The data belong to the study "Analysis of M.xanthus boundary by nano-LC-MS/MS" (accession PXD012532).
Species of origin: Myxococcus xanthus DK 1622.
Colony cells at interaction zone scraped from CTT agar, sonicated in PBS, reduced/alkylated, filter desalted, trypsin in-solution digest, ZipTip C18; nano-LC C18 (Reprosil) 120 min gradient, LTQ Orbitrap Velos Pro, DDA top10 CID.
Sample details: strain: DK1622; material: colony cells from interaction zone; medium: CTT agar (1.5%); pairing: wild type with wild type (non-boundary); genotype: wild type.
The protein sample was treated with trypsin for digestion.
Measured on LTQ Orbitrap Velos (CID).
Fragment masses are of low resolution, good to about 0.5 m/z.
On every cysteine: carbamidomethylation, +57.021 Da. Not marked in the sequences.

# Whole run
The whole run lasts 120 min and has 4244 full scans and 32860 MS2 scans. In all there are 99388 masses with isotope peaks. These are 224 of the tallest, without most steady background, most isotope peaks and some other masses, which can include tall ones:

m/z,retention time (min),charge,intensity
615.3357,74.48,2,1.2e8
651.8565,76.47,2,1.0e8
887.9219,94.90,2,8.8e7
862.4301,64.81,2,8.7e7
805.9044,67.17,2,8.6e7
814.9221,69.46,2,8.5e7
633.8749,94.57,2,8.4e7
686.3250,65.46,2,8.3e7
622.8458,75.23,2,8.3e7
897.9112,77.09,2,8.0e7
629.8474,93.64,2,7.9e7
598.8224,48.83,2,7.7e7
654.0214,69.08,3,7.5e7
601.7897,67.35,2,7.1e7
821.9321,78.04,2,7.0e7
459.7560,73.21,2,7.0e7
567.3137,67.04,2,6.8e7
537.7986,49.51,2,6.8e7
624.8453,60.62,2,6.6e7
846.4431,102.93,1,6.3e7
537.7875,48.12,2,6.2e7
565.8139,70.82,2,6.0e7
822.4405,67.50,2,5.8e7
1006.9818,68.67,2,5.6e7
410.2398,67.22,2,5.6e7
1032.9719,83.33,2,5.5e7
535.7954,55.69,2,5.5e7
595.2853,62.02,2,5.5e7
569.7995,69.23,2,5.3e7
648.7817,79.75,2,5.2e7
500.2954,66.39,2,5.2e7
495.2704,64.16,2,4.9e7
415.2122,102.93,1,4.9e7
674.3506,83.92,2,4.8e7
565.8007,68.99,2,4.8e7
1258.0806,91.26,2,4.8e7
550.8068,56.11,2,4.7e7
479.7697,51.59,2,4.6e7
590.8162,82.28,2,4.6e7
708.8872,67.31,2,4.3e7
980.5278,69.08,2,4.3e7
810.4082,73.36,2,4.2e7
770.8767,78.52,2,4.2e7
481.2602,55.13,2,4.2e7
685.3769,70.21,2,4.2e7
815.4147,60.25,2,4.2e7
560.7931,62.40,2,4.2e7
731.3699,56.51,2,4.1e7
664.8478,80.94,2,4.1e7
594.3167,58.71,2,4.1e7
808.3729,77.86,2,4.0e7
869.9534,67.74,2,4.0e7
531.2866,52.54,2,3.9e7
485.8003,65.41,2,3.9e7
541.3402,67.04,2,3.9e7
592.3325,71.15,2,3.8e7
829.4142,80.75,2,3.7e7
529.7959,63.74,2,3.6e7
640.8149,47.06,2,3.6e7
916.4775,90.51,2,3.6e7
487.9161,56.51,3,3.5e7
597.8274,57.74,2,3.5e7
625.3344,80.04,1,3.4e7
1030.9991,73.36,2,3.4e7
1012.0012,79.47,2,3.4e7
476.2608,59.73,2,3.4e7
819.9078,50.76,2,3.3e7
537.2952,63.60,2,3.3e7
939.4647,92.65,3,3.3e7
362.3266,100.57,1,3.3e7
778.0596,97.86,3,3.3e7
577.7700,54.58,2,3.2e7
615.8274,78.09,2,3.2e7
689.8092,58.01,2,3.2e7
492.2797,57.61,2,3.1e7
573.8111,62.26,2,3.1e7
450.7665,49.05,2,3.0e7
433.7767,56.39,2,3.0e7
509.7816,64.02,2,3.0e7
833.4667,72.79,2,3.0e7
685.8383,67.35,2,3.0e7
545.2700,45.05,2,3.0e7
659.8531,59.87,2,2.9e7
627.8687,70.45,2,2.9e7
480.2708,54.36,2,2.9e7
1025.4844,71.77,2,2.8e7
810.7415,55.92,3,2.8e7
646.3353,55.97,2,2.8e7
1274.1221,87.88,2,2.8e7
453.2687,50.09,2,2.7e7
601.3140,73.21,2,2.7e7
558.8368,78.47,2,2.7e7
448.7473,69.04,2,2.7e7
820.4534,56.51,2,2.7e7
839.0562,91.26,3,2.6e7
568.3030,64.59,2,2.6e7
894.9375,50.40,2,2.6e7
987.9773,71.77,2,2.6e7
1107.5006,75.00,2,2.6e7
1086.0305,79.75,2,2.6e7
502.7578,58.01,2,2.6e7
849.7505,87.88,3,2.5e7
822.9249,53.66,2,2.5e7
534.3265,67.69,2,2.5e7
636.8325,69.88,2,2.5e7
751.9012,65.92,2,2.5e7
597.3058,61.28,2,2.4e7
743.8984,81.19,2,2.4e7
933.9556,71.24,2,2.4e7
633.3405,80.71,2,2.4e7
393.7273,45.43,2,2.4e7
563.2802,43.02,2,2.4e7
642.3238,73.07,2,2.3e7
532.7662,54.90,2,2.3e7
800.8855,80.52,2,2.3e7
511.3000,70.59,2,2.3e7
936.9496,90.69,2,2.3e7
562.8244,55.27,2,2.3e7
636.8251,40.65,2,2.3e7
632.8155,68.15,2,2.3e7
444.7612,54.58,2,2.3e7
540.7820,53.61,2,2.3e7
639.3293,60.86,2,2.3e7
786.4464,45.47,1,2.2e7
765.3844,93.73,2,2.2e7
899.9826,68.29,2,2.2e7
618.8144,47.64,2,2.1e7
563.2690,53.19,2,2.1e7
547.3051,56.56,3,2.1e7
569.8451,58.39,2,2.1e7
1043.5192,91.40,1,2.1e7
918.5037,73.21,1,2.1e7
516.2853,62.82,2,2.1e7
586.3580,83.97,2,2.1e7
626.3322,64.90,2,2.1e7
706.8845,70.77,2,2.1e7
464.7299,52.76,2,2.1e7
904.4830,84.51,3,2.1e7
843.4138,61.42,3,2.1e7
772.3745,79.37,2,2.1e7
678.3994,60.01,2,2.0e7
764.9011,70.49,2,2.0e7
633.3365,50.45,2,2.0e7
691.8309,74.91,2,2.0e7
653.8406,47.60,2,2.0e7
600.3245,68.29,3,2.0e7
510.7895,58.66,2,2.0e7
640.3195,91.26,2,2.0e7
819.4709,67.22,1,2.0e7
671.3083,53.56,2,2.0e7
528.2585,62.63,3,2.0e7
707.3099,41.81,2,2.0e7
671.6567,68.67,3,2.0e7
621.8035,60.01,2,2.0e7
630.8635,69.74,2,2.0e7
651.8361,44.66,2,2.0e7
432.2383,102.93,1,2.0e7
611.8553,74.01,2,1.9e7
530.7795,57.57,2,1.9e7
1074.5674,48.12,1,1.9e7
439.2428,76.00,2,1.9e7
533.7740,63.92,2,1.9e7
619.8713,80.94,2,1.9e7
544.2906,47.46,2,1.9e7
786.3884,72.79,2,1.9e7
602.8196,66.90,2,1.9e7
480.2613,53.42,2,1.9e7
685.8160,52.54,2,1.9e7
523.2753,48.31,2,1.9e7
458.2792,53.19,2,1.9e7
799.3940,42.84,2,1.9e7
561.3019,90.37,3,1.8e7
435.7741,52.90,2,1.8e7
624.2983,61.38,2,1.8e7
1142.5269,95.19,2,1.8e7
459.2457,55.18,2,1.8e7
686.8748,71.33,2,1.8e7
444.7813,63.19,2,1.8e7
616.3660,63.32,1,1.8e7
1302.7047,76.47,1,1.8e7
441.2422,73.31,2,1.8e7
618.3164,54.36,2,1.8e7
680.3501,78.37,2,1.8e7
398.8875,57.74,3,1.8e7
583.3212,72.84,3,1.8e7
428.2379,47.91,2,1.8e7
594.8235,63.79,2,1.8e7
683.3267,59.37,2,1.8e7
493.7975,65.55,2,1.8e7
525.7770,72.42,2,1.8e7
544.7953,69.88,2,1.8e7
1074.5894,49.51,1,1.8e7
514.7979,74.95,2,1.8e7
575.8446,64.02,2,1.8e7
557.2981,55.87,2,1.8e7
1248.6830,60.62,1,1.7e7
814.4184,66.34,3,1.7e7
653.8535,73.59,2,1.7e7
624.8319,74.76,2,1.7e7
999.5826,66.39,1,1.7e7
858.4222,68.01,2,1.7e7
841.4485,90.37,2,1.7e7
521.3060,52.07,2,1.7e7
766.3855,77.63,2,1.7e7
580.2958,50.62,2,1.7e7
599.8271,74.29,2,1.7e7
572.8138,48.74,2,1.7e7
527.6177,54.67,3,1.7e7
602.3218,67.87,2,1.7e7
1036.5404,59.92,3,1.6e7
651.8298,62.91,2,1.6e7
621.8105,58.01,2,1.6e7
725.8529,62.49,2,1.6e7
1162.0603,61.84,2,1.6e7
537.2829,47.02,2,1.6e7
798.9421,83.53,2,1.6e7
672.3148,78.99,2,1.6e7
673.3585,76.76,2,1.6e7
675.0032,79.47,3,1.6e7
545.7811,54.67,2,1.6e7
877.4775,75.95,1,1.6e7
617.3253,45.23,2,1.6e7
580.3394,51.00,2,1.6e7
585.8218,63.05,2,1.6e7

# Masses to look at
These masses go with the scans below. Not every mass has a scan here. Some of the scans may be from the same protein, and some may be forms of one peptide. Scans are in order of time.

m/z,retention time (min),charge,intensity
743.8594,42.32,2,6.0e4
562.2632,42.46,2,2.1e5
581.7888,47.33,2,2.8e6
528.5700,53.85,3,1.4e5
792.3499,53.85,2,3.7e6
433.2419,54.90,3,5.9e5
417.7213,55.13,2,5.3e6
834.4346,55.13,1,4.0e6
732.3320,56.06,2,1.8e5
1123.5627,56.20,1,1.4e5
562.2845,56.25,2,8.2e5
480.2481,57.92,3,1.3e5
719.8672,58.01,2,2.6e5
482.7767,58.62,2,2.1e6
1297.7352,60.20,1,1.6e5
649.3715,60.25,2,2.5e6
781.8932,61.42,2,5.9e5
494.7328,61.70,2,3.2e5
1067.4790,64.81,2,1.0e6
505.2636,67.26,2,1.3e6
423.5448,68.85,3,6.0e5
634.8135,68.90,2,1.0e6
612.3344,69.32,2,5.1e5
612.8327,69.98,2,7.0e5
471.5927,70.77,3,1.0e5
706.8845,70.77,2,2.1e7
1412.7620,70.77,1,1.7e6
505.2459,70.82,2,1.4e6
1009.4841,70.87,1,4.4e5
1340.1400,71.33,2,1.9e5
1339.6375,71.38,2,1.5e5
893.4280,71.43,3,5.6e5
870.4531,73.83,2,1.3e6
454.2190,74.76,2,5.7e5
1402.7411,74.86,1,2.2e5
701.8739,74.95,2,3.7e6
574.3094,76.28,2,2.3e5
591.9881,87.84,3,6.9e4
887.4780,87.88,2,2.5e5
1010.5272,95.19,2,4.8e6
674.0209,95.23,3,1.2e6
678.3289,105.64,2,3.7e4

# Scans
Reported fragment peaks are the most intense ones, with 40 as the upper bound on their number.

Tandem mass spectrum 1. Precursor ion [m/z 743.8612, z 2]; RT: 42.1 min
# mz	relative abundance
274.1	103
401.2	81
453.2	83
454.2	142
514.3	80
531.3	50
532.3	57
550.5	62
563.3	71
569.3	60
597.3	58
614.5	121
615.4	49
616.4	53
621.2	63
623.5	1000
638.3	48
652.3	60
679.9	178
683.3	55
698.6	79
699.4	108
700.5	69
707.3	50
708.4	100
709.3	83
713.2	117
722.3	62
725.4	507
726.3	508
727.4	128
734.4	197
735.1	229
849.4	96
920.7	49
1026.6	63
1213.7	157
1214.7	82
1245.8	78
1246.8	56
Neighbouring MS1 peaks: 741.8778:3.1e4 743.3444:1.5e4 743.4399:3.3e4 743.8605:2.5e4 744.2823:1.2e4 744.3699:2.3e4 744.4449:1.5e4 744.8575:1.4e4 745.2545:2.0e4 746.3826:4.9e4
Peak assignments:
274.1 → y2 +VR
532.3 → y4 +EE
1213.7 → b10
514.3 → y4-H2O
1026.6 → y8-NH3
652.3 → b6-H2O
735.1 → precursor-H2O++
1214.7 → b10 M+1
Hits:
  ENLSPEREEEVR (low)
From: Isoaspartyl peptidase (MXAN_1160, Q1DD53), if the peptide is right

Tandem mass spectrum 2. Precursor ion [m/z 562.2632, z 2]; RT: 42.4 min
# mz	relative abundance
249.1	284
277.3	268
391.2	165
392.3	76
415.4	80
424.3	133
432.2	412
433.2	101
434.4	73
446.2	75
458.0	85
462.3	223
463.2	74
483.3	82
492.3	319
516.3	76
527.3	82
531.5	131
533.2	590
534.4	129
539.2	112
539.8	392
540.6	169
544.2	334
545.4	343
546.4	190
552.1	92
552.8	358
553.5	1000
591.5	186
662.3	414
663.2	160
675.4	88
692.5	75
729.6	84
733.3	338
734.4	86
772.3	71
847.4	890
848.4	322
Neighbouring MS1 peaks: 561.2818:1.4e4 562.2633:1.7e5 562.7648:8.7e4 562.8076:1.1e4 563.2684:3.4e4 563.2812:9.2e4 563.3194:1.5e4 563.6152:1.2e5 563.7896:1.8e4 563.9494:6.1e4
Peak assignments:
432.2 → y3 +PCR
533.2 → y4 +T
662.3 → y5 +E
733.3 → y6 +A
847.4 → y7 +N
424.3 → y7++
277.3 → b2 +YL
391.2 → b3 +N
462.3 → b4 +A
692.5 → b6 +ET
516.3 → y4-NH3
772.3 → b7-NH3
249.1 → a2
553.5 → precursor-H2O++
433.2 → y3 M+1
463.2 → b4 M+1
534.4 → y4 M+1
663.2 → y5 M+1
734.4 → y6 M+1
848.4 → y7 M+1
Hits:
  YLNAETPCR (very high)
From: Lipoprotein (MXAN_5297, Q1D1M5)

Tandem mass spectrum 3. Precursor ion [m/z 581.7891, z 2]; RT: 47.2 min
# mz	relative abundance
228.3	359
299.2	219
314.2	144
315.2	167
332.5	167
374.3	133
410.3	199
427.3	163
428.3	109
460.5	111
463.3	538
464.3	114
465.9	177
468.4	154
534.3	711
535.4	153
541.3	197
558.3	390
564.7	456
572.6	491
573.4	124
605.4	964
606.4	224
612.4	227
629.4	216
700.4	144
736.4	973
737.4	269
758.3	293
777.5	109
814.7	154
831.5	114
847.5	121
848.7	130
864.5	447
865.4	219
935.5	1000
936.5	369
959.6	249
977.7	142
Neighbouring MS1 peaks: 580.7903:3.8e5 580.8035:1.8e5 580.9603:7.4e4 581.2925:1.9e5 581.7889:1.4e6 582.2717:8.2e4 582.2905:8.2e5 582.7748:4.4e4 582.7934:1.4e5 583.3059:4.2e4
Peak assignments:
463.3 → y4
534.3 → y5 +A
605.4 → y6 +A
736.4 → y7 +M
864.5 → y8 +Q
935.5 → y9 +A
468.4 → y9++
228.3 → b2 +LN
299.2 → b3 +A
427.3 → b4 +Q
558.3 → b5 +M
629.4 → b6 +A
700.4 → b7 +A
831.5 → b8 +M
959.6 → b9 +Q
314.2 → y3-H2O
315.2 → y3-NH3
410.3 → b4-NH3
541.3 → b5-NH3
612.4 → b6-NH3
572.6 → precursor-H2O++
464.3 → y4 M+1
535.4 → y5 M+1
606.4 → y6 M+1
737.4 → y7 M+1
865.4 → y8 M+1
936.5 → y9 M+1
Hits:
  LNAQMAAMQGK (very high)
From: SCP-2 sterol transfer family protein (MXAN_2963, Q1D851)

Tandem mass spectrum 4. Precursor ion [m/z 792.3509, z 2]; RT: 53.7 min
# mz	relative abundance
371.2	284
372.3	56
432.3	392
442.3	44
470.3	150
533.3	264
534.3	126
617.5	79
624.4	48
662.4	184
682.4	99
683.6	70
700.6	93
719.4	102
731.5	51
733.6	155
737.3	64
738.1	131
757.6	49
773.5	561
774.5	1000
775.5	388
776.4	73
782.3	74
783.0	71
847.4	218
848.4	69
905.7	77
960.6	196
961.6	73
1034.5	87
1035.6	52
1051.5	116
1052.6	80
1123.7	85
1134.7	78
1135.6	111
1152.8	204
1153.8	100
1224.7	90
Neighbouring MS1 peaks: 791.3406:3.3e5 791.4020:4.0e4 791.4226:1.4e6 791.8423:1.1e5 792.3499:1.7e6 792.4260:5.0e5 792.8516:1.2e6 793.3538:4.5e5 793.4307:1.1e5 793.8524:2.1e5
Relative to scan 2, this peptide measures about 460.18 Da heavier. The peaks in common include that scan's y3, y4, y5, y6 and y7. Moved by the same mass: scan 2's b2 to 737.3 (b7 here).
Peak assignments:
432.3 → y3 +PCR
533.3 → y4 +T
662.4 → y5 +E
733.6 → y6 +A
847.4 → y7 +N
960.6 → y8 +L
1123.7 → y9 +Y
1224.7 → y10 +T
624.4 → b6
737.3 → b7 +L
1051.5 → b10 +NAE
719.4 → b7-H2O
1034.5 → b10-NH3
1134.7 → b11-H2O
1135.6 → b11-NH3
534.3 → y4 M+1
848.4 → y7 M+1
961.6 → y8 M+1
1035.6 → b10-NH3 M+1
1052.6 → b10 M+1
Hits:
  GAACTYLNAETPCR (very high)
From: Lipoprotein (MXAN_5297, Q1D1M5)

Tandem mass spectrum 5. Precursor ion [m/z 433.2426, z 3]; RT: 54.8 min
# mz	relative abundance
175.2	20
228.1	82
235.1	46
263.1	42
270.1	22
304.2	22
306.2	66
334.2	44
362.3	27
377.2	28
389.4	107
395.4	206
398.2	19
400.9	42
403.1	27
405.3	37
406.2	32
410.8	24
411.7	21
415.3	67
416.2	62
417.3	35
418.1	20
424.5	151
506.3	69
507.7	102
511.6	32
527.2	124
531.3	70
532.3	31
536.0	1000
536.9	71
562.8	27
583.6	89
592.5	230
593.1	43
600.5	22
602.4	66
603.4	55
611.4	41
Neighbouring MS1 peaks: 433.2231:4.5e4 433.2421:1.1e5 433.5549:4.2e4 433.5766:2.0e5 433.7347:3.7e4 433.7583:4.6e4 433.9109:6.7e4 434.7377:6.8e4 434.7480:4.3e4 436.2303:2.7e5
Peak assignments: nothing assigned
Hits: unassigned

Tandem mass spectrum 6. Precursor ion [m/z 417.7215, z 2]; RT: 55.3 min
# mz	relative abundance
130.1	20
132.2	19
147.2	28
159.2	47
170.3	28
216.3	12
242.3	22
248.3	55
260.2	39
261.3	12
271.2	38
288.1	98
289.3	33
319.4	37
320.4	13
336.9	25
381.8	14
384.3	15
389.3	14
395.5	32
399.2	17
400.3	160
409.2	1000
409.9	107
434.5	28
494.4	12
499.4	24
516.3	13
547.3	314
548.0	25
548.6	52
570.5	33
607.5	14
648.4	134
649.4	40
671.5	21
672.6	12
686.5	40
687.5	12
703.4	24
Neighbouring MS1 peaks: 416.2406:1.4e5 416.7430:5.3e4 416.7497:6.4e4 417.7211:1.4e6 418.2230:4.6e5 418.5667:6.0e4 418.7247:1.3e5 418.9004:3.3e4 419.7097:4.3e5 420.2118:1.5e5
Peak assignments:
147.2 → y1 +K
248.3 → y2 +T
319.4 → y3 +A
547.3 → y5 +LD
648.4 → y6 +T
288.1 → b2 +WT
260.2 → a2
649.4 → y6 M+1
Hits:
  WTLDATK (very high)
From: SCP-2 sterol transfer family protein (MXAN_2963, Q1D851)

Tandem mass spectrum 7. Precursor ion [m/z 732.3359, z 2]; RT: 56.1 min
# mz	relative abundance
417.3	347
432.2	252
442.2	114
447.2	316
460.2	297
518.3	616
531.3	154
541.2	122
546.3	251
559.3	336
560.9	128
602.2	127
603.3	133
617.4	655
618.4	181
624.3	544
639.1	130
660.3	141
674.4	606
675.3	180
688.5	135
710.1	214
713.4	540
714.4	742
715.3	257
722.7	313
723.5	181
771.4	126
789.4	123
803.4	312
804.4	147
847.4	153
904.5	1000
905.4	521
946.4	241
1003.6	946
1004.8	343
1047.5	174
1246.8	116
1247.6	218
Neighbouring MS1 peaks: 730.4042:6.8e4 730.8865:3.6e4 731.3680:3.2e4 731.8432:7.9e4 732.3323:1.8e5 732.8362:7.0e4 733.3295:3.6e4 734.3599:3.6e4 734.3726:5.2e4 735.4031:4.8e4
Peak assignments:
447.2 → y4
546.3 → y5 +V
617.4 → y6 +A
674.4 → y7 +G
803.4 → y8 +E
904.5 → y9 +T
1003.6 → y10 +V
1246.8 → y12 +GW
624.3 → y12++
688.5 → y13++ +E
460.2 → b4
559.3 → b5 +V
660.3 → b6 +T
789.4 → b7 +E
442.2 → b4-H2O
541.2 → b5-H2O
771.4 → b7-H2O
432.2 → a4
531.3 → a5
722.7 → precursor-H2O++
618.4 → y6 M+1
675.3 → y7 M+1
804.4 → y8 M+1
905.4 → y9 M+1
1004.8 → y10 M+1
Hits:
  SEGWVTEGAVDNAK at M+1 (low)
  SEGWVTEGAVDN(deam)AK (very low)
From: SCP-2 sterol transfer family protein (MXAN_2963, Q1D851), if the peptide is right

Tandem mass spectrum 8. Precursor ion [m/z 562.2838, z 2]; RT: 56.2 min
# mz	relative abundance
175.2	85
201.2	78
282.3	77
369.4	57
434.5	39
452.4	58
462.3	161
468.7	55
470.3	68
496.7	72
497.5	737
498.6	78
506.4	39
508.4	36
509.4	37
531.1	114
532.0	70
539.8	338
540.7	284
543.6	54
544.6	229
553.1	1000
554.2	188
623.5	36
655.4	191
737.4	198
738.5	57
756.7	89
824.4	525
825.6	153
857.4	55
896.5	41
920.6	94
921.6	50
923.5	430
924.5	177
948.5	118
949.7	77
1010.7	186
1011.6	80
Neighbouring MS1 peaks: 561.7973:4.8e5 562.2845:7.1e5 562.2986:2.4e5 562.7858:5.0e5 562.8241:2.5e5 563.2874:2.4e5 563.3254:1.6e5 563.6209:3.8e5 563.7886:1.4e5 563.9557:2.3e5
Peak assignments:
508.4 → y4
737.4 → y6 +ND
824.4 → y7 +S
923.5 → y8 +V
462.3 → y8++
1010.7 → y9 +S
201.2 → b2 +IS
282.3 → b3-H2O
553.1 → precursor-H2O++
738.5 → y6 M+1
825.6 → y7 M+1
924.5 → y8 M+1
1011.6 → y9 M+1
Hits:
  ISVSNDDFVK (very high)
From: SCP-2 sterol transfer family protein (MXAN_2963, Q1D851)

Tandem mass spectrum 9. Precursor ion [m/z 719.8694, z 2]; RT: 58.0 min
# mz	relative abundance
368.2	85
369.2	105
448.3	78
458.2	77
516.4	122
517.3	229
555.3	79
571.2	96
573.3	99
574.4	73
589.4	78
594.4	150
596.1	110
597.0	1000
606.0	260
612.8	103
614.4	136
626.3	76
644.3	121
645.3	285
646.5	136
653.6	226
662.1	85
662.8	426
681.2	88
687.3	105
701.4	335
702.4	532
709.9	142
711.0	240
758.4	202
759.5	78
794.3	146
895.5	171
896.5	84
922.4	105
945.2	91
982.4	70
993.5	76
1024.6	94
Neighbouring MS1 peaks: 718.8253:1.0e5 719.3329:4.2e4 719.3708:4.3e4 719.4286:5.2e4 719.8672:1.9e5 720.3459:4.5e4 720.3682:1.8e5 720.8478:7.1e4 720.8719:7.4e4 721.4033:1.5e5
Peak assignments:
517.3 → y5
645.3 → y6 +Q
758.4 → y7 +L
895.5 → y8 +H
448.3 → y8++
1024.6 → y9 +E
606.0 → y11++ +GE
662.8 → y12++ +L
681.2 → b6
794.3 → b7 +L
922.4 → b8 +Q
597.0 → y11-H2O++
711.0 → precursor-H2O++
646.5 → y6 M+1
759.5 → y7 M+1
896.5 → y8 M+1
Hits:
  DLGEEHLQGLATR (very high)
From: Desaturase (MXAN_2696, Q1D8W0)

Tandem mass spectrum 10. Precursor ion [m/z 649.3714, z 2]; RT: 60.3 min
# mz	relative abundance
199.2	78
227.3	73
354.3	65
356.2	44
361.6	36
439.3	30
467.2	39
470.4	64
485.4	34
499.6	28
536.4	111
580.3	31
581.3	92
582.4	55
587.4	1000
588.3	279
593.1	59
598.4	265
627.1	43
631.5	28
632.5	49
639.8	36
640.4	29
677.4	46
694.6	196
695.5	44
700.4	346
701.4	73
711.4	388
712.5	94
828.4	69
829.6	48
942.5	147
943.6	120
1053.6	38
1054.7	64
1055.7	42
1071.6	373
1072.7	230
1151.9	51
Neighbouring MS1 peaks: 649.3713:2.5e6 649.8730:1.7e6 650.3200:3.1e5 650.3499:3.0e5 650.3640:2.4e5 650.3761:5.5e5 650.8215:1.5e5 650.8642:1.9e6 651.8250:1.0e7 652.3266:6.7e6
Peak assignments:
587.4 → y5
700.4 → y6 +I
828.4 → y7 +Q
942.5 → y8 +N
1071.6 → y9 +E
536.4 → y9++
593.1 → y10++ +I
227.3 → b2 +II
356.2 → b3 +E
470.4 → b4 +N
598.4 → b5 +Q
711.4 → b6 +I
1053.6 → y9-H2O
580.3 → b5-H2O
581.3 → b5-NH3
199.2 → a2
640.4 → precursor-H2O++
588.3 → y5 M+1
701.4 → y6 M+1
712.5 → b6 M+1
1072.7 → y9 M+1
Hits:
  IIENQIPETLK (very high)
From: SCP-2 sterol transfer family protein (MXAN_2963, Q1D851)

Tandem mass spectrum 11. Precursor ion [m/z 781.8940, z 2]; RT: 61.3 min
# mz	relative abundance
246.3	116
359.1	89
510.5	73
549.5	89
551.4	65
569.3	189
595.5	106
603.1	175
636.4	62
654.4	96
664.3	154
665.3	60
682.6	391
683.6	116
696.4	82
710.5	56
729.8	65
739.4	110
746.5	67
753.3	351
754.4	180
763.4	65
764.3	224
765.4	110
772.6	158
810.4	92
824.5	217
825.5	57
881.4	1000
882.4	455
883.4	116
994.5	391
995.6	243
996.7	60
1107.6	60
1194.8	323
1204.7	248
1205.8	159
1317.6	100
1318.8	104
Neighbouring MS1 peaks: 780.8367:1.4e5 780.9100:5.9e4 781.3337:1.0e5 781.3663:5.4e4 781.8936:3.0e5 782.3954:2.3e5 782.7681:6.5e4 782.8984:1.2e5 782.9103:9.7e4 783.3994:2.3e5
Peak assignments:
246.3 → y2 +AR
595.5 → y5 +YAD
696.4 → y6 +T
753.3 → y7 +G
824.5 → y8 +A
881.4 → y9 +G
994.5 → y10 +I
1107.6 → y11 +I
1204.7 → y12 +P
603.1 → y12++
359.1 → b4
569.3 → b6 +PI
682.6 → b7 +I
739.4 → b8 +G
810.4 → b9 +A
1317.6 → b14
551.4 → b6-H2O
664.3 → b7-H2O
654.4 → a7
683.6 → b7 M+1
754.4 → y7 M+1
825.5 → y8 M+1
882.4 → y9 M+1
995.6 → y10 M+1
1205.8 → y12 M+1
1318.8 → b14 M+1
Hits:
  VGDSPIIGAGTYADAR (very high)
From: Isoaspartyl peptidase (MXAN_1160, Q1DD53)

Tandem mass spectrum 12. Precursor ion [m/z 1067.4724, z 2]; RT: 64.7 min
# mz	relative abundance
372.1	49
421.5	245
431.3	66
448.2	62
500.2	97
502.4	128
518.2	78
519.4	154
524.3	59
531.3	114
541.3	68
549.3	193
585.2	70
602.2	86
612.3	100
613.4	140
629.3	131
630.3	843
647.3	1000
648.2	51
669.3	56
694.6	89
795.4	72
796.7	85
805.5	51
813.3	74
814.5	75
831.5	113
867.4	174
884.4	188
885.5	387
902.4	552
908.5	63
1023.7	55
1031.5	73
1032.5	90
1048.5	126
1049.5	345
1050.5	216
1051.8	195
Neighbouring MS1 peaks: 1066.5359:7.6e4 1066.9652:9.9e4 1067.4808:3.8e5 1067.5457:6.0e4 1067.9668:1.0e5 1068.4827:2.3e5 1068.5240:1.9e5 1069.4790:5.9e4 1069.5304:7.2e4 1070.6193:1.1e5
Peak assignments: nothing assigned
Hits: no reliable match

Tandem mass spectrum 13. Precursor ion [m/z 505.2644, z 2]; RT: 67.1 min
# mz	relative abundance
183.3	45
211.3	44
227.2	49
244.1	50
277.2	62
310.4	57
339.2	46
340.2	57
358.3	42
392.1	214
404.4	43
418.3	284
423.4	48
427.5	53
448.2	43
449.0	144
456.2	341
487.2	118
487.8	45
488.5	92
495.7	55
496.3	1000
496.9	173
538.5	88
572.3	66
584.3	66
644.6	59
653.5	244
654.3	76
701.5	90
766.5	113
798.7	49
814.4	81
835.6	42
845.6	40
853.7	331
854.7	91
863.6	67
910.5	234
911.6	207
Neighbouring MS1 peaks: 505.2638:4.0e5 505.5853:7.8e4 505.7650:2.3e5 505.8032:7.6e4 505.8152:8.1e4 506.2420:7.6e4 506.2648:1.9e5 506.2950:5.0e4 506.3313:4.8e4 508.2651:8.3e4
Peak assignments:
423.4 → y3 +YLK
538.5 → y4 +D
653.5 → y5 +D
766.5 → y6 +L
853.7 → y7 +S
427.5 → y7++
910.5 → y8 +G
863.6 → b8
845.6 → b8-H2O
496.3 → precursor-H2O++
654.3 → y5 M+1
854.7 → y7 M+1
Hits:
  VGSLDDYLK (very high)
From: adenosine deaminase (MXAN_3029, Q1D7Y5)

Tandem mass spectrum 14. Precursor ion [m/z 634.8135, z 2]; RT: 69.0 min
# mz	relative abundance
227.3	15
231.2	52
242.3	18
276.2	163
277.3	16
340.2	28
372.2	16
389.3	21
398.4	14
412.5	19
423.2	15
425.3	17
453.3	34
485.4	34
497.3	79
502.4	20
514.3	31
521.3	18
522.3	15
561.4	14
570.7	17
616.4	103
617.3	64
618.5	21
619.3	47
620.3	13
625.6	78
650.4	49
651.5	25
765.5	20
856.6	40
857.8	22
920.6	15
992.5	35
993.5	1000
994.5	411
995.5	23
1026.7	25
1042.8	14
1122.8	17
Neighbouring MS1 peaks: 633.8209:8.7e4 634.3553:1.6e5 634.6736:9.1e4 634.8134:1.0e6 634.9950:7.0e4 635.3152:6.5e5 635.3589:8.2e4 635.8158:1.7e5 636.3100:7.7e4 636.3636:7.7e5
Peak assignments:
650.4 → y6
993.5 → y9 +PMD
497.3 → y9++
276.2 → b2 +FK
619.3 → b5 +PMD
620.3 → b5 M+1
651.5 → y6 M+1
994.5 → y9 M+1
Hits:
  FKPMDMGLAMK (very high)
From: SCP-2 sterol transfer family protein (MXAN_2963, Q1D851)

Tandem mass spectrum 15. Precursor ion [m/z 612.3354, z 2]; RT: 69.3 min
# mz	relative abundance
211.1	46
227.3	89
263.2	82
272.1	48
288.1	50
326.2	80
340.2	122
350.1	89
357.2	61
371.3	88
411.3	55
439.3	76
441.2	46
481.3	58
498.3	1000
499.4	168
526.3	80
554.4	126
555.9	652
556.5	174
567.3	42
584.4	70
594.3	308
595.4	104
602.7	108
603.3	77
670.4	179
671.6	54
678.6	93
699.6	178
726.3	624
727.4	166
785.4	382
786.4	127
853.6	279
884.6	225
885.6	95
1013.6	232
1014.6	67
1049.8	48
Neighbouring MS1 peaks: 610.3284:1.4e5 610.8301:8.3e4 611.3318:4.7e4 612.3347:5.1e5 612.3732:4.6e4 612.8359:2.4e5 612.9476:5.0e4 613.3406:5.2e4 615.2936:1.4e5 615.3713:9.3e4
Peak assignments:
288.1 → y2 +IR
498.3 → y4 +PL
670.4 → y6 +GD
785.4 → y7 +D
884.6 → y8 +V
1013.6 → y9 +E
555.9 → y10++ +P
211.1 → b2 +LP
340.2 → b3 +E
439.3 → b4 +V
554.4 → b5 +D
726.3 → b7 +GD
481.3 → y4-NH3
411.3 → a4
526.3 → a5
603.3 → precursor-H2O++
499.4 → y4 M+1
671.6 → y6 M+1
727.4 → b7 M+1
786.4 → y7 M+1
885.6 → y8 M+1
1014.6 → y9 M+1
Hits:
  LPEVDGDPLIR (very high)
From: RNA polymerase sigma-54 factor (rpoN, Q1DDF1)

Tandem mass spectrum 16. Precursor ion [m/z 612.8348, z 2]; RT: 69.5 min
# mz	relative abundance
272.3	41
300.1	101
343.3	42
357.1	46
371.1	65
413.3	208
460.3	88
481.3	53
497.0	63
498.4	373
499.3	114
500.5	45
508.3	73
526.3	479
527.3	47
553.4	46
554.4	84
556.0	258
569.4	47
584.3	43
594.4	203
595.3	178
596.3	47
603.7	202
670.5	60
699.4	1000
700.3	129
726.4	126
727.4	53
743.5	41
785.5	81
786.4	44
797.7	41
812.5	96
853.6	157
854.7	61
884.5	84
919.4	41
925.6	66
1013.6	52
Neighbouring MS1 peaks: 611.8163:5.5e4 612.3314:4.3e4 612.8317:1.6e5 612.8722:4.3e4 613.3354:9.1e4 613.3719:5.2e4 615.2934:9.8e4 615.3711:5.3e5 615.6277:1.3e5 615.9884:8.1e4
Peak assignments:
498.4 → y4
670.5 → y6 +GD
785.5 → y7 +D
884.5 → y8 +V
1013.6 → y9 +E
556.0 → y10++ +P
554.4 → b5
726.4 → b7 +GD
481.3 → y4-NH3
594.4 → b6-NH3
526.3 → a5
603.7 → precursor-H2O++
499.3 → y4 M+1
727.4 → b7 M+1
786.4 → y7 M+1
Hits:
  LPEVDGDPLIR at M+1 (very high)
From: RNA polymerase sigma-54 factor (rpoN, Q1DDF1)

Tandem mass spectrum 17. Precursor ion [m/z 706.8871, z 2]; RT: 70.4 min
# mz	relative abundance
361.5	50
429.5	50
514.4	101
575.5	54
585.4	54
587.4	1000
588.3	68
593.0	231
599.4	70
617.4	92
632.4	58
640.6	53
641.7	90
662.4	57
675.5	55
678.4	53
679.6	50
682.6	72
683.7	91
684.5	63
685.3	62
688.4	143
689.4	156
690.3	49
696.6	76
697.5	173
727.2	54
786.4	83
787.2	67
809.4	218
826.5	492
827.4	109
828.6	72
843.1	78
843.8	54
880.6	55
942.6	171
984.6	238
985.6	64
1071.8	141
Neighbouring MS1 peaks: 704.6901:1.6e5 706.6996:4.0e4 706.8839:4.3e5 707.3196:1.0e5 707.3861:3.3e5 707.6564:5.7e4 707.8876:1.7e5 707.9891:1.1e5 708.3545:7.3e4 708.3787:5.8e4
Compared with scan 10, the neutral mass is about 115.03 Da heavier. Shared peaks include scan 10's y5, y8, y9 and y10++. Moved by the same mass: that scan's b4 to 585.4 (b5 here), b6 to 826.5 (b7 here).
Peak assignments:
361.5 → y3 +TLK
587.4 → y5 +PE
942.6 → y8 +NQI
1071.8 → y9 +E
593.0 → y10++ +I
585.4 → b5
826.5 → b7 +QI
682.6 → y6-H2O
809.4 → b7-NH3
588.3 → y5 M+1
827.4 → b7 M+1
Hits:
  DIIENQIPETLK (very high)
From: SCP-2 sterol transfer family protein (MXAN_2963, Q1D851)

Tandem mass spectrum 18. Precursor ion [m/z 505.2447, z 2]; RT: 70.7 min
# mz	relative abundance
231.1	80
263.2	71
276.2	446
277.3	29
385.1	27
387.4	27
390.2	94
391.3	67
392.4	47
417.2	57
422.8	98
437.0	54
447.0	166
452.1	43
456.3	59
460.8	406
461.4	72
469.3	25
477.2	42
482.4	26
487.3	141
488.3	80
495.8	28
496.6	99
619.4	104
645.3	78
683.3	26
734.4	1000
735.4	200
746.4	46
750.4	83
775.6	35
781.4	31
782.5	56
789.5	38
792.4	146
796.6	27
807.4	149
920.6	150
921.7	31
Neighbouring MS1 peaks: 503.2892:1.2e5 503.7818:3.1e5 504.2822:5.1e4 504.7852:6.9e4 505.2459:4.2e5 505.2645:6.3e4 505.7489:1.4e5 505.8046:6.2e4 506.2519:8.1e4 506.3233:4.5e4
Against scan 14, the neutral mass is about 259.14 Da lighter. Recurring here: that scan's b2 and b5. Moved by the same mass: that scan's y9 to 734.4 (y7 here).
Peak assignments:
734.4 → y7
276.2 → b2 +FK
619.4 → b5 +PMD
750.4 → b6 +M
807.4 → b7 +G
920.6 → b8 +L
460.8 → b8++
422.8 → y8-H2O++
487.3 → b4-NH3
789.5 → b7-H2O
496.6 → precursor-H2O++
735.4 → y7 M+1
921.7 → b8 M+1
Hits:
  FKPMDMGLA (very high)
From: SCP-2 sterol transfer family protein (MXAN_2963, Q1D851)

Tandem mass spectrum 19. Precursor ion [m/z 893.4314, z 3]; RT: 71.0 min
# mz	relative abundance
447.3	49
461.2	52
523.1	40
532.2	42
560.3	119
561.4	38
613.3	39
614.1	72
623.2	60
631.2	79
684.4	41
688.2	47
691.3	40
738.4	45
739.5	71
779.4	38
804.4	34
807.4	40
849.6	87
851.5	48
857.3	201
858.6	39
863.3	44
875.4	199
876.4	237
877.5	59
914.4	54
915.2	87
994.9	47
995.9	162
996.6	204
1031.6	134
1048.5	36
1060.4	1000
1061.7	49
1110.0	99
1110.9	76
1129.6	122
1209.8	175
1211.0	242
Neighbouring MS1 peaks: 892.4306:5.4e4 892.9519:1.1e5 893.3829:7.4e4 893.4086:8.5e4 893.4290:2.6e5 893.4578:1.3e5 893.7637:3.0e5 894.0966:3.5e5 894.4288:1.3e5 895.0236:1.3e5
Peak assignments:
857.3 → y14++
914.4 → y15++ +D
995.9 → y16++ +Y
1031.6 → y17++ +A
1060.4 → y18++ +G
1209.8 → y21++ +EAV
461.2 → b4
560.3 → b5 +V
851.5 → b8 +GAY
1129.6 → y9-H2O
561.4 → b5 M+1
Hits:
  FIEAVGAYDPNQEPPKVEFNEER (high)
From: Small ribosomal subunit protein bS16 (rpsP, Q1D6I5)

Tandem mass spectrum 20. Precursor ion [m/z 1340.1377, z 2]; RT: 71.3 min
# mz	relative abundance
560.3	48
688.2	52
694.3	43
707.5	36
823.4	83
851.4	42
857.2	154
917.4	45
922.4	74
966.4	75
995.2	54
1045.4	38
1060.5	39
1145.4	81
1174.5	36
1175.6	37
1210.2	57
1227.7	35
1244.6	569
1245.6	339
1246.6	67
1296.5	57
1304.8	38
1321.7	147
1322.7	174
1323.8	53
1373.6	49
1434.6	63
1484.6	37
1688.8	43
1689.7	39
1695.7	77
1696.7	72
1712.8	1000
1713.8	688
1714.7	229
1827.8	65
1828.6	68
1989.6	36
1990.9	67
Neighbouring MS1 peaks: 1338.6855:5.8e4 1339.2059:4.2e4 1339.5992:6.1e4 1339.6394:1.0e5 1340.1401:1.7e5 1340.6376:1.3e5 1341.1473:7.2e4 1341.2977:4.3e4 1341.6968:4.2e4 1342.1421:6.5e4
Peak assignments:
694.3 → y5
922.4 → y7 +VE
1244.6 → y10 +PPK
1373.6 → y11 +E
1712.8 → y14 +PNQ
857.2 → y14++
1827.8 → y15 +D
1990.9 → y16 +Y
1145.4 → y20++
560.3 → b5
688.2 → b7 +GA
851.4 → b8 +Y
966.4 → b9 +D
1434.6 → b13
1227.7 → y10-NH3
1484.6 → y12-NH3
1695.7 → y14-NH3
1045.4 → b10-H2O
823.4 → y6 or a8
1245.6 → y10 M+1
1696.7 → y14-NH3 M+1
1713.8 → y14 M+1
1828.6 → y15 M+1
Hits:
  FIEAVGAYDPNQEPPKVEFNEER at M+1 (low)
  FIEAVGAYDPNQ(deam)EPPKVEFNEER (very low)
  FIEAVGAYDPN(deam)QEPPKVEFNEER (very low)
From: Small ribosomal subunit protein bS16 (rpsP, Q1D6I5)

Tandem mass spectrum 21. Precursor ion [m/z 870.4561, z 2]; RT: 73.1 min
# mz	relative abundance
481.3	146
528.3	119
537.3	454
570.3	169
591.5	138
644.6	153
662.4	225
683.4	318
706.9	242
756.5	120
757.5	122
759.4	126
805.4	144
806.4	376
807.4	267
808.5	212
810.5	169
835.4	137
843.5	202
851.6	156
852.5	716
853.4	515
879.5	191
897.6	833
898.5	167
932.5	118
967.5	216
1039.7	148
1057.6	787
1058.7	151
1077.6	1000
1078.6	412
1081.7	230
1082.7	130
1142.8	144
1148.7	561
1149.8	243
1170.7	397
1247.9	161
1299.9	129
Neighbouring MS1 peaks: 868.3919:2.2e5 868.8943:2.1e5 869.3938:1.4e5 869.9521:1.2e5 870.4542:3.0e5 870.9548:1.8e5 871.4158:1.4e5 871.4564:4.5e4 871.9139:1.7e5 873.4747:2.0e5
Peak assignments:
897.6 → y8
1057.6 → y9 +C
1170.7 → y10 +L
706.9 → y12++ +LE
756.5 → y13++ +V
570.3 → b5
683.4 → b6 +L
843.5 → b7 +C
481.3 → y4-NH3
879.5 → y8-H2O
898.5 → y8 M+1
1058.7 → y9 M+1
Hits:
  DLVLELCPTSNLHTK (low)
  DIVLELCPTSNLHTK (low)
From: adenosine deaminase (MXAN_3029, Q1D7Y5)

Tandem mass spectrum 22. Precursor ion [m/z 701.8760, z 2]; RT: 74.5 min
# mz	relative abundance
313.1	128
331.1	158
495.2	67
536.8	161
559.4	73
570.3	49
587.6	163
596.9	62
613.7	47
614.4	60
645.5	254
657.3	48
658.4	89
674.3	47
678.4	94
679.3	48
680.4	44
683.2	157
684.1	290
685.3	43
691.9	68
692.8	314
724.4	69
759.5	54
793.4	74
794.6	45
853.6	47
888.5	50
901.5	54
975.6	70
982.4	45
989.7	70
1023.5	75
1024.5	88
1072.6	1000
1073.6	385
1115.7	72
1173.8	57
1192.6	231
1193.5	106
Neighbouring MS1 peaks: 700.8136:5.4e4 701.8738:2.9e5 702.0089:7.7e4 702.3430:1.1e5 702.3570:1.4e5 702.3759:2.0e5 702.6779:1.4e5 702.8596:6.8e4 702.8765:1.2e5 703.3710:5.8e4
Peak assignments:
559.4 → y5
658.4 → y6 +V
759.5 → y7 +T
888.5 → y8 +E
975.6 → y9 +S
1072.6 → y10 +P
536.8 → y10++
1173.8 → y11 +T
587.6 → y11++
331.1 → b4
313.1 → b4-H2O
692.8 → precursor-H2O++
1073.6 → y10 M+1
Hits:
  TGATPSETVADLIK (very high)
From: Small ribosomal subunit protein bS16 (rpsP, Q1D6I5)

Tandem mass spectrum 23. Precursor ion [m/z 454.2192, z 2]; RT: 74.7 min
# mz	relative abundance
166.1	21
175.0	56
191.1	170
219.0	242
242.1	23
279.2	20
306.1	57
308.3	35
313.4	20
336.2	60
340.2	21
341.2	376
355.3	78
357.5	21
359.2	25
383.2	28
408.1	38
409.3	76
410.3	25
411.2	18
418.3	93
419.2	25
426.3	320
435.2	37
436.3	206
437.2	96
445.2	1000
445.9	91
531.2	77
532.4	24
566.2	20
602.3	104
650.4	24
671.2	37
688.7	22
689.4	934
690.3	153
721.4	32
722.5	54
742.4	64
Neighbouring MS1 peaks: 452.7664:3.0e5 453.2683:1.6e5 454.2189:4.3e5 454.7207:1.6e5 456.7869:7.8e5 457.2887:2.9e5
Peak assignments:
175.0 → y1 +R
418.3 → y3 +NE
531.2 → y4 +L
602.3 → y5 +A
689.4 → y6 +S
219.0 → b2 +AM(ox)
306.1 → b3 +S
671.2 → y6-H2O
359.2 → b4-H2O
191.1 → a2
445.2 → precursor-H2O++
419.2 → y3 M+1
532.4 → y4 M+1
690.3 → y6 M+1
Hits:
  AM(ox)SALNER (moderate)
From: Methyltransferase domain-containing protein (HNV28_21770, A0A7Y4MSC4), if the peptide is right

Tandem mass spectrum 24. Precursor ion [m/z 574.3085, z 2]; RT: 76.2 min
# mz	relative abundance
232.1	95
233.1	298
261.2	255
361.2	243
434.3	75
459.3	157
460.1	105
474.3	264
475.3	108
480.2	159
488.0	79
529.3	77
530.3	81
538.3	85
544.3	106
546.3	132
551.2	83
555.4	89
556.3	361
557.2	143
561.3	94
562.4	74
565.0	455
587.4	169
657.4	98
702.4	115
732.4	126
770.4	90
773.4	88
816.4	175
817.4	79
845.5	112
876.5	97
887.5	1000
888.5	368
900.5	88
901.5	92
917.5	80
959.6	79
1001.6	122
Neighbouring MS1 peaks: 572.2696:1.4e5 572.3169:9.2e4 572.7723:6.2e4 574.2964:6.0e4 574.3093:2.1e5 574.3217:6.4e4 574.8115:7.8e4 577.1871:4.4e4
Peak assignments:
232.1 → y2 +GR
361.2 → y3 +E
474.3 → y4 +L
587.4 → y5 +L
702.4 → y6 +D
816.4 → y7 +N
887.5 → y8 +A
261.2 → b2 +FL
561.3 → b5 +AND
544.3 → b5-NH3
657.4 → b6-NH3
770.4 → b7-NH3
233.1 → a2
565.0 → precursor-H2O++
475.3 → y4 M+1
817.4 → y7 M+1
888.5 → y8 M+1
Hits:
  FLANDLLEGR (very high)
From: Peptidase, M28 (Aminopeptidase S) family (MXAN_2631, Q1D923)

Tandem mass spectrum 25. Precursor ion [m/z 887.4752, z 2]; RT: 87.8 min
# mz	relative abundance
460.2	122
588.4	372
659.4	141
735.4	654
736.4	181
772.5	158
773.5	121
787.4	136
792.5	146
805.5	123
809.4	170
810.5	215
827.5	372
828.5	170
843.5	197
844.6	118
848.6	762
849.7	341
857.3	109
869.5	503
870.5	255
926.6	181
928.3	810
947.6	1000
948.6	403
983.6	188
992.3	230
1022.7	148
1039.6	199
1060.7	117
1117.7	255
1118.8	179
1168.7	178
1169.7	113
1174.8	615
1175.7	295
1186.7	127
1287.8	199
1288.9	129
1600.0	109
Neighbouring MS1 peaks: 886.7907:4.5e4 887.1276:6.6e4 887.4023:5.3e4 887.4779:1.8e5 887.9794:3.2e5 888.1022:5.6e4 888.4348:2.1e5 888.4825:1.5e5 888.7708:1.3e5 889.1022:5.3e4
Peak assignments:
460.2 → y4
588.4 → y5 +Q
735.4 → y6 +F
848.6 → y7 +L
947.6 → y8 +V
1060.7 → y9 +I
1117.7 → y10 +G
1174.8 → y11 +G
1287.8 → y12 +L
787.4 → y15++ +NGD
827.5 → b9
926.6 → b10 +V
1039.6 → b11 +L
1186.7 → b12 +F
1600.0 → b16
809.4 → b9-H2O
810.5 → b9-NH3
1022.7 → b11-NH3
1168.7 → b12-H2O
736.4 → y6 M+1
828.5 → b9 M+1
849.7 → y7 M+1
948.6 → y8 M+1
1118.8 → y10 M+1
1175.7 → y11 M+1
1288.9 → y12 M+1
Hits:
  VTNGDLGGIVLFQEGVR (very high)
From: Lipoprotein (MXAN_5297, Q1D1M5)

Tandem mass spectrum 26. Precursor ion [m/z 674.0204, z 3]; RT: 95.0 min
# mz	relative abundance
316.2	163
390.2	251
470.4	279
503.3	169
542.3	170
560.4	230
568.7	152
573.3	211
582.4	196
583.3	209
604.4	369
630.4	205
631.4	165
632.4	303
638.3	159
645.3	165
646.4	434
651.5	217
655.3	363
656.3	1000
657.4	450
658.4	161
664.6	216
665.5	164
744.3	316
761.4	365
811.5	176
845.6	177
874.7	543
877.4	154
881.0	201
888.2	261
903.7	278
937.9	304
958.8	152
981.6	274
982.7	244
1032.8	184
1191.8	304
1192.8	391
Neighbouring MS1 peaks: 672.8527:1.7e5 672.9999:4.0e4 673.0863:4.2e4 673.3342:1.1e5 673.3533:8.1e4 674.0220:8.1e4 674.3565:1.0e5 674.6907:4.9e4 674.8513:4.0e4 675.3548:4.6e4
Peak assignments:
632.4 → y6
761.4 → y7 +E
874.7 → y8 +L
568.7 → y10++ +YV
630.4 → b12++
937.9 → b18++
881.0 → y16++ or b17++
Hits:
  ATSPVLLSDYVLEDAEGLK (high)
From: Lipoprotein (MXAN_5297, Q1D1M5)

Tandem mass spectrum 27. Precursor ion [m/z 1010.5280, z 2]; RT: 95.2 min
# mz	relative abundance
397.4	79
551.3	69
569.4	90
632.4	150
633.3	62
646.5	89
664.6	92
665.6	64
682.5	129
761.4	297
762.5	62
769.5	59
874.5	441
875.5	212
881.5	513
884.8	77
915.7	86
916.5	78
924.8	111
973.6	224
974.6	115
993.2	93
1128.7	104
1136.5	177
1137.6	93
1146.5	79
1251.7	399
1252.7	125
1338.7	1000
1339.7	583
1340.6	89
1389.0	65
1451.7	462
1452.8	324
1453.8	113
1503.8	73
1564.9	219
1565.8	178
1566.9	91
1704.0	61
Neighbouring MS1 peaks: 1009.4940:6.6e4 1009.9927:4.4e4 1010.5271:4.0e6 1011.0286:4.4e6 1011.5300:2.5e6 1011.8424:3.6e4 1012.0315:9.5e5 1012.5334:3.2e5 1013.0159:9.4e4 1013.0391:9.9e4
Same neutral mass as scan 26, at another charge and at about the same time. The peaks in common include scan 26's y6, y7 and y8.
Peak assignments:
632.4 → y6
761.4 → y7 +E
874.5 → y8 +L
973.6 → y9 +V
1136.5 → y10 +Y
1251.7 → y11 +D
1338.7 → y12 +S
1451.7 → y13 +L
1564.9 → y14 +L
881.5 → y16++ +PV
924.8 → y17++ +S
569.4 → b6
682.5 → b7 +L
769.5 → b8 +S
1146.5 → b11 +DYV
1389.0 → b13 +LE
1503.8 → b14 +D
1704.0 → b16 +AE
915.7 → y17-H2O++
551.3 → b6-H2O
1128.7 → b11-H2O
633.3 → y6 M+1
762.5 → y7 M+1
875.5 → y8 M+1
974.6 → y9 M+1
1137.6 → y10 M+1
1252.7 → y11 M+1
1339.7 → y12 M+1
1452.8 → y13 M+1
1565.8 → y14 M+1
Hits:
  ATSPVLLSDYVLEDAEGLK (very high)
From: Lipoprotein (MXAN_5297, Q1D1M5)

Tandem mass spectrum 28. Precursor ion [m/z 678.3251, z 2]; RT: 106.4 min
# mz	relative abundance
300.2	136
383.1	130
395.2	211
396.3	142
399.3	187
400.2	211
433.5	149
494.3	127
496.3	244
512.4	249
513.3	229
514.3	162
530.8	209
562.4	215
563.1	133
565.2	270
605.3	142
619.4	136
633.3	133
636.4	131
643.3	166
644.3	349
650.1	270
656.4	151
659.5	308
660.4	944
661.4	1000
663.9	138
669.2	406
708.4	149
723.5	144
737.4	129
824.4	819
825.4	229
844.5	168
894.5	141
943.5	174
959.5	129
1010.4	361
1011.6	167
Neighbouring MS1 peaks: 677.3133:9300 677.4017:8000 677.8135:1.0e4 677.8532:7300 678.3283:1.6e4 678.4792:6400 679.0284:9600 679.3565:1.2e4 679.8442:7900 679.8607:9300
Compared with scan 8, the neutral mass is about 232.08 Da heavier. Recurring here: scan 8's y6, y7 and y9. Moved by the same mass: that scan's b2 to 433.5 (b4 here).
Peak assignments:
737.4 → y6
824.4 → y7 +S
1010.4 → y9 +SV
562.4 → y10++ +I
433.5 → b4
619.4 → b6 +VS
605.3 → y5-H2O
669.2 → precursor-H2O++
825.4 → y7 M+1
1011.6 → y9 M+1
Hits:
  MTISVSNDDFVK (high)
From: SCP-2 sterol transfer family protein (MXAN_2963, Q1D851)

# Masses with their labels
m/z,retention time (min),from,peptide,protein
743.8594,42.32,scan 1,ENLSPEREEEVR (uncertain),"Isoaspartyl peptidase (Q1DD53), if the peptide is right"
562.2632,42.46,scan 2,YLNAETPCR,Lipoprotein (Q1D1M5)
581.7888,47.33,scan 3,LNAQMAAMQGK,SCP-2 sterol transfer family protein (Q1D851)
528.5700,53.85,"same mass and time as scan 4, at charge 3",GAACTYLNAETPCR,Lipoprotein (Q1D1M5)
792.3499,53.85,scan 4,GAACTYLNAETPCR,Lipoprotein (Q1D1M5)
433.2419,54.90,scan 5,no label,-
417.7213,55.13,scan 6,WTLDATK,SCP-2 sterol transfer family protein (Q1D851)
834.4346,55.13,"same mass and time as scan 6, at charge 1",WTLDATK,SCP-2 sterol transfer family protein (Q1D851)
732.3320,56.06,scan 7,SEGWVTEGAVDNAK at M+1 (only a guess),"SCP-2 sterol transfer family protein (Q1D851), if the peptide is right"
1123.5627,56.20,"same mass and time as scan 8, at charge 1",ISVSNDDFVK,SCP-2 sterol transfer family protein (Q1D851)
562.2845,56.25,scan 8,ISVSNDDFVK,SCP-2 sterol transfer family protein (Q1D851)
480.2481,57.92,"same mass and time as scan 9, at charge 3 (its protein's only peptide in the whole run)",DLGEEHLQGLATR,Desaturase (Q1D8W0) (rests on one peptide)
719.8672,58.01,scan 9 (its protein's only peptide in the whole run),DLGEEHLQGLATR,Desaturase (Q1D8W0) (rests on one peptide)
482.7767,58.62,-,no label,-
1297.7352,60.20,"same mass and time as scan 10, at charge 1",IIENQIPETLK,SCP-2 sterol transfer family protein (Q1D851)
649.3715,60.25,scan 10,IIENQIPETLK,SCP-2 sterol transfer family protein (Q1D851)
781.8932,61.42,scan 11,VGDSPIIGAGTYADAR,Isoaspartyl peptidase (Q1DD53)
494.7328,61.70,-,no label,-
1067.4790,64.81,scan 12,no label,-
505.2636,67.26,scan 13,VGSLDDYLK,adenosine deaminase (Q1D7Y5)
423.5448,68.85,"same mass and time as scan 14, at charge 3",FKPMDMGLAMK,SCP-2 sterol transfer family protein (Q1D851)
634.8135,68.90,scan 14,FKPMDMGLAMK,SCP-2 sterol transfer family protein (Q1D851)
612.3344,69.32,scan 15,LPEVDGDPLIR,rpoN
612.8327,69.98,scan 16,LPEVDGDPLIR at M+1,rpoN
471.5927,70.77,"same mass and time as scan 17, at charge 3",DIIENQIPETLK,SCP-2 sterol transfer family protein (Q1D851)
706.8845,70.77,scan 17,DIIENQIPETLK,SCP-2 sterol transfer family protein (Q1D851)
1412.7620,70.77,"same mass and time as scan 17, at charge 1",DIIENQIPETLK,SCP-2 sterol transfer family protein (Q1D851)
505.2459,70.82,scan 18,FKPMDMGLA,SCP-2 sterol transfer family protein (Q1D851)
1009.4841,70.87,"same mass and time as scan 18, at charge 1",FKPMDMGLA,SCP-2 sterol transfer family protein (Q1D851)
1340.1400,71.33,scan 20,FIEAVGAYDPNQEPPKVEFNEER at M+1 (modification uncertain),rpsP
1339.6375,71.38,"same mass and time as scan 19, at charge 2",FIEAVGAYDPNQEPPKVEFNEER,rpsP
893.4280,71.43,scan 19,FIEAVGAYDPNQEPPKVEFNEER,rpsP
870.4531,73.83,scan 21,DLVLELCPTSNLHTK (I or L uncertain),adenosine deaminase (Q1D7Y5)
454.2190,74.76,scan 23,AM(ox)SALNER (uncertain),"Methyltransferase domain-containing protein (A0A7Y4MSC4), if the peptide is right"
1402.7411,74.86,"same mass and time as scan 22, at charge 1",TGATPSETVADLIK,rpsP
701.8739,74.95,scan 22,TGATPSETVADLIK,rpsP
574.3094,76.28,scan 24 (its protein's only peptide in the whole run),FLANDLLEGR,"Peptidase, M28 (Aminopeptidase S) family (Q1D923) (rests on one peptide)"
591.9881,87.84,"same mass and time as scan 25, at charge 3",VTNGDLGGIVLFQEGVR,Lipoprotein (Q1D1M5)
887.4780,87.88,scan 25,VTNGDLGGIVLFQEGVR,Lipoprotein (Q1D1M5)
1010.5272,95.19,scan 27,ATSPVLLSDYVLEDAEGLK,Lipoprotein (Q1D1M5)
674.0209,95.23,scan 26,ATSPVLLSDYVLEDAEGLK,Lipoprotein (Q1D1M5)
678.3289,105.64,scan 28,MTISVSNDDFVK,SCP-2 sterol transfer family protein (Q1D851)

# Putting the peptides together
- Scans 2, 4, 25, 26 and 27: 4 peptides of Lipoprotein (MXAN_5297, Q1D1M5). These scans cover residues 164-182 and 220-250 of its 343 residues.
- Scans 3, 6, 8, 10, 14, 17, 18 and 28: 8 peptides of SCP-2 sterol transfer family protein (MXAN_2963, Q1D851). These scans cover residues 5-16, 41-47, 62-73, 79-89 and 92-102 of its 107 residues. Scan 7 may belong here too.
- Scans 13 and 21: 2 peptides of adenosine deaminase (MXAN_3029, Q1D7Y5). These scans cover residues 51-59 and 248-262 of its 331 residues.
- Scans 19, 20 and 22: 2 peptides of Small ribosomal subunit protein bS16 (rpsP, Q1D6I5). These scans cover residues 33-55 and 62-75 of its 86 residues.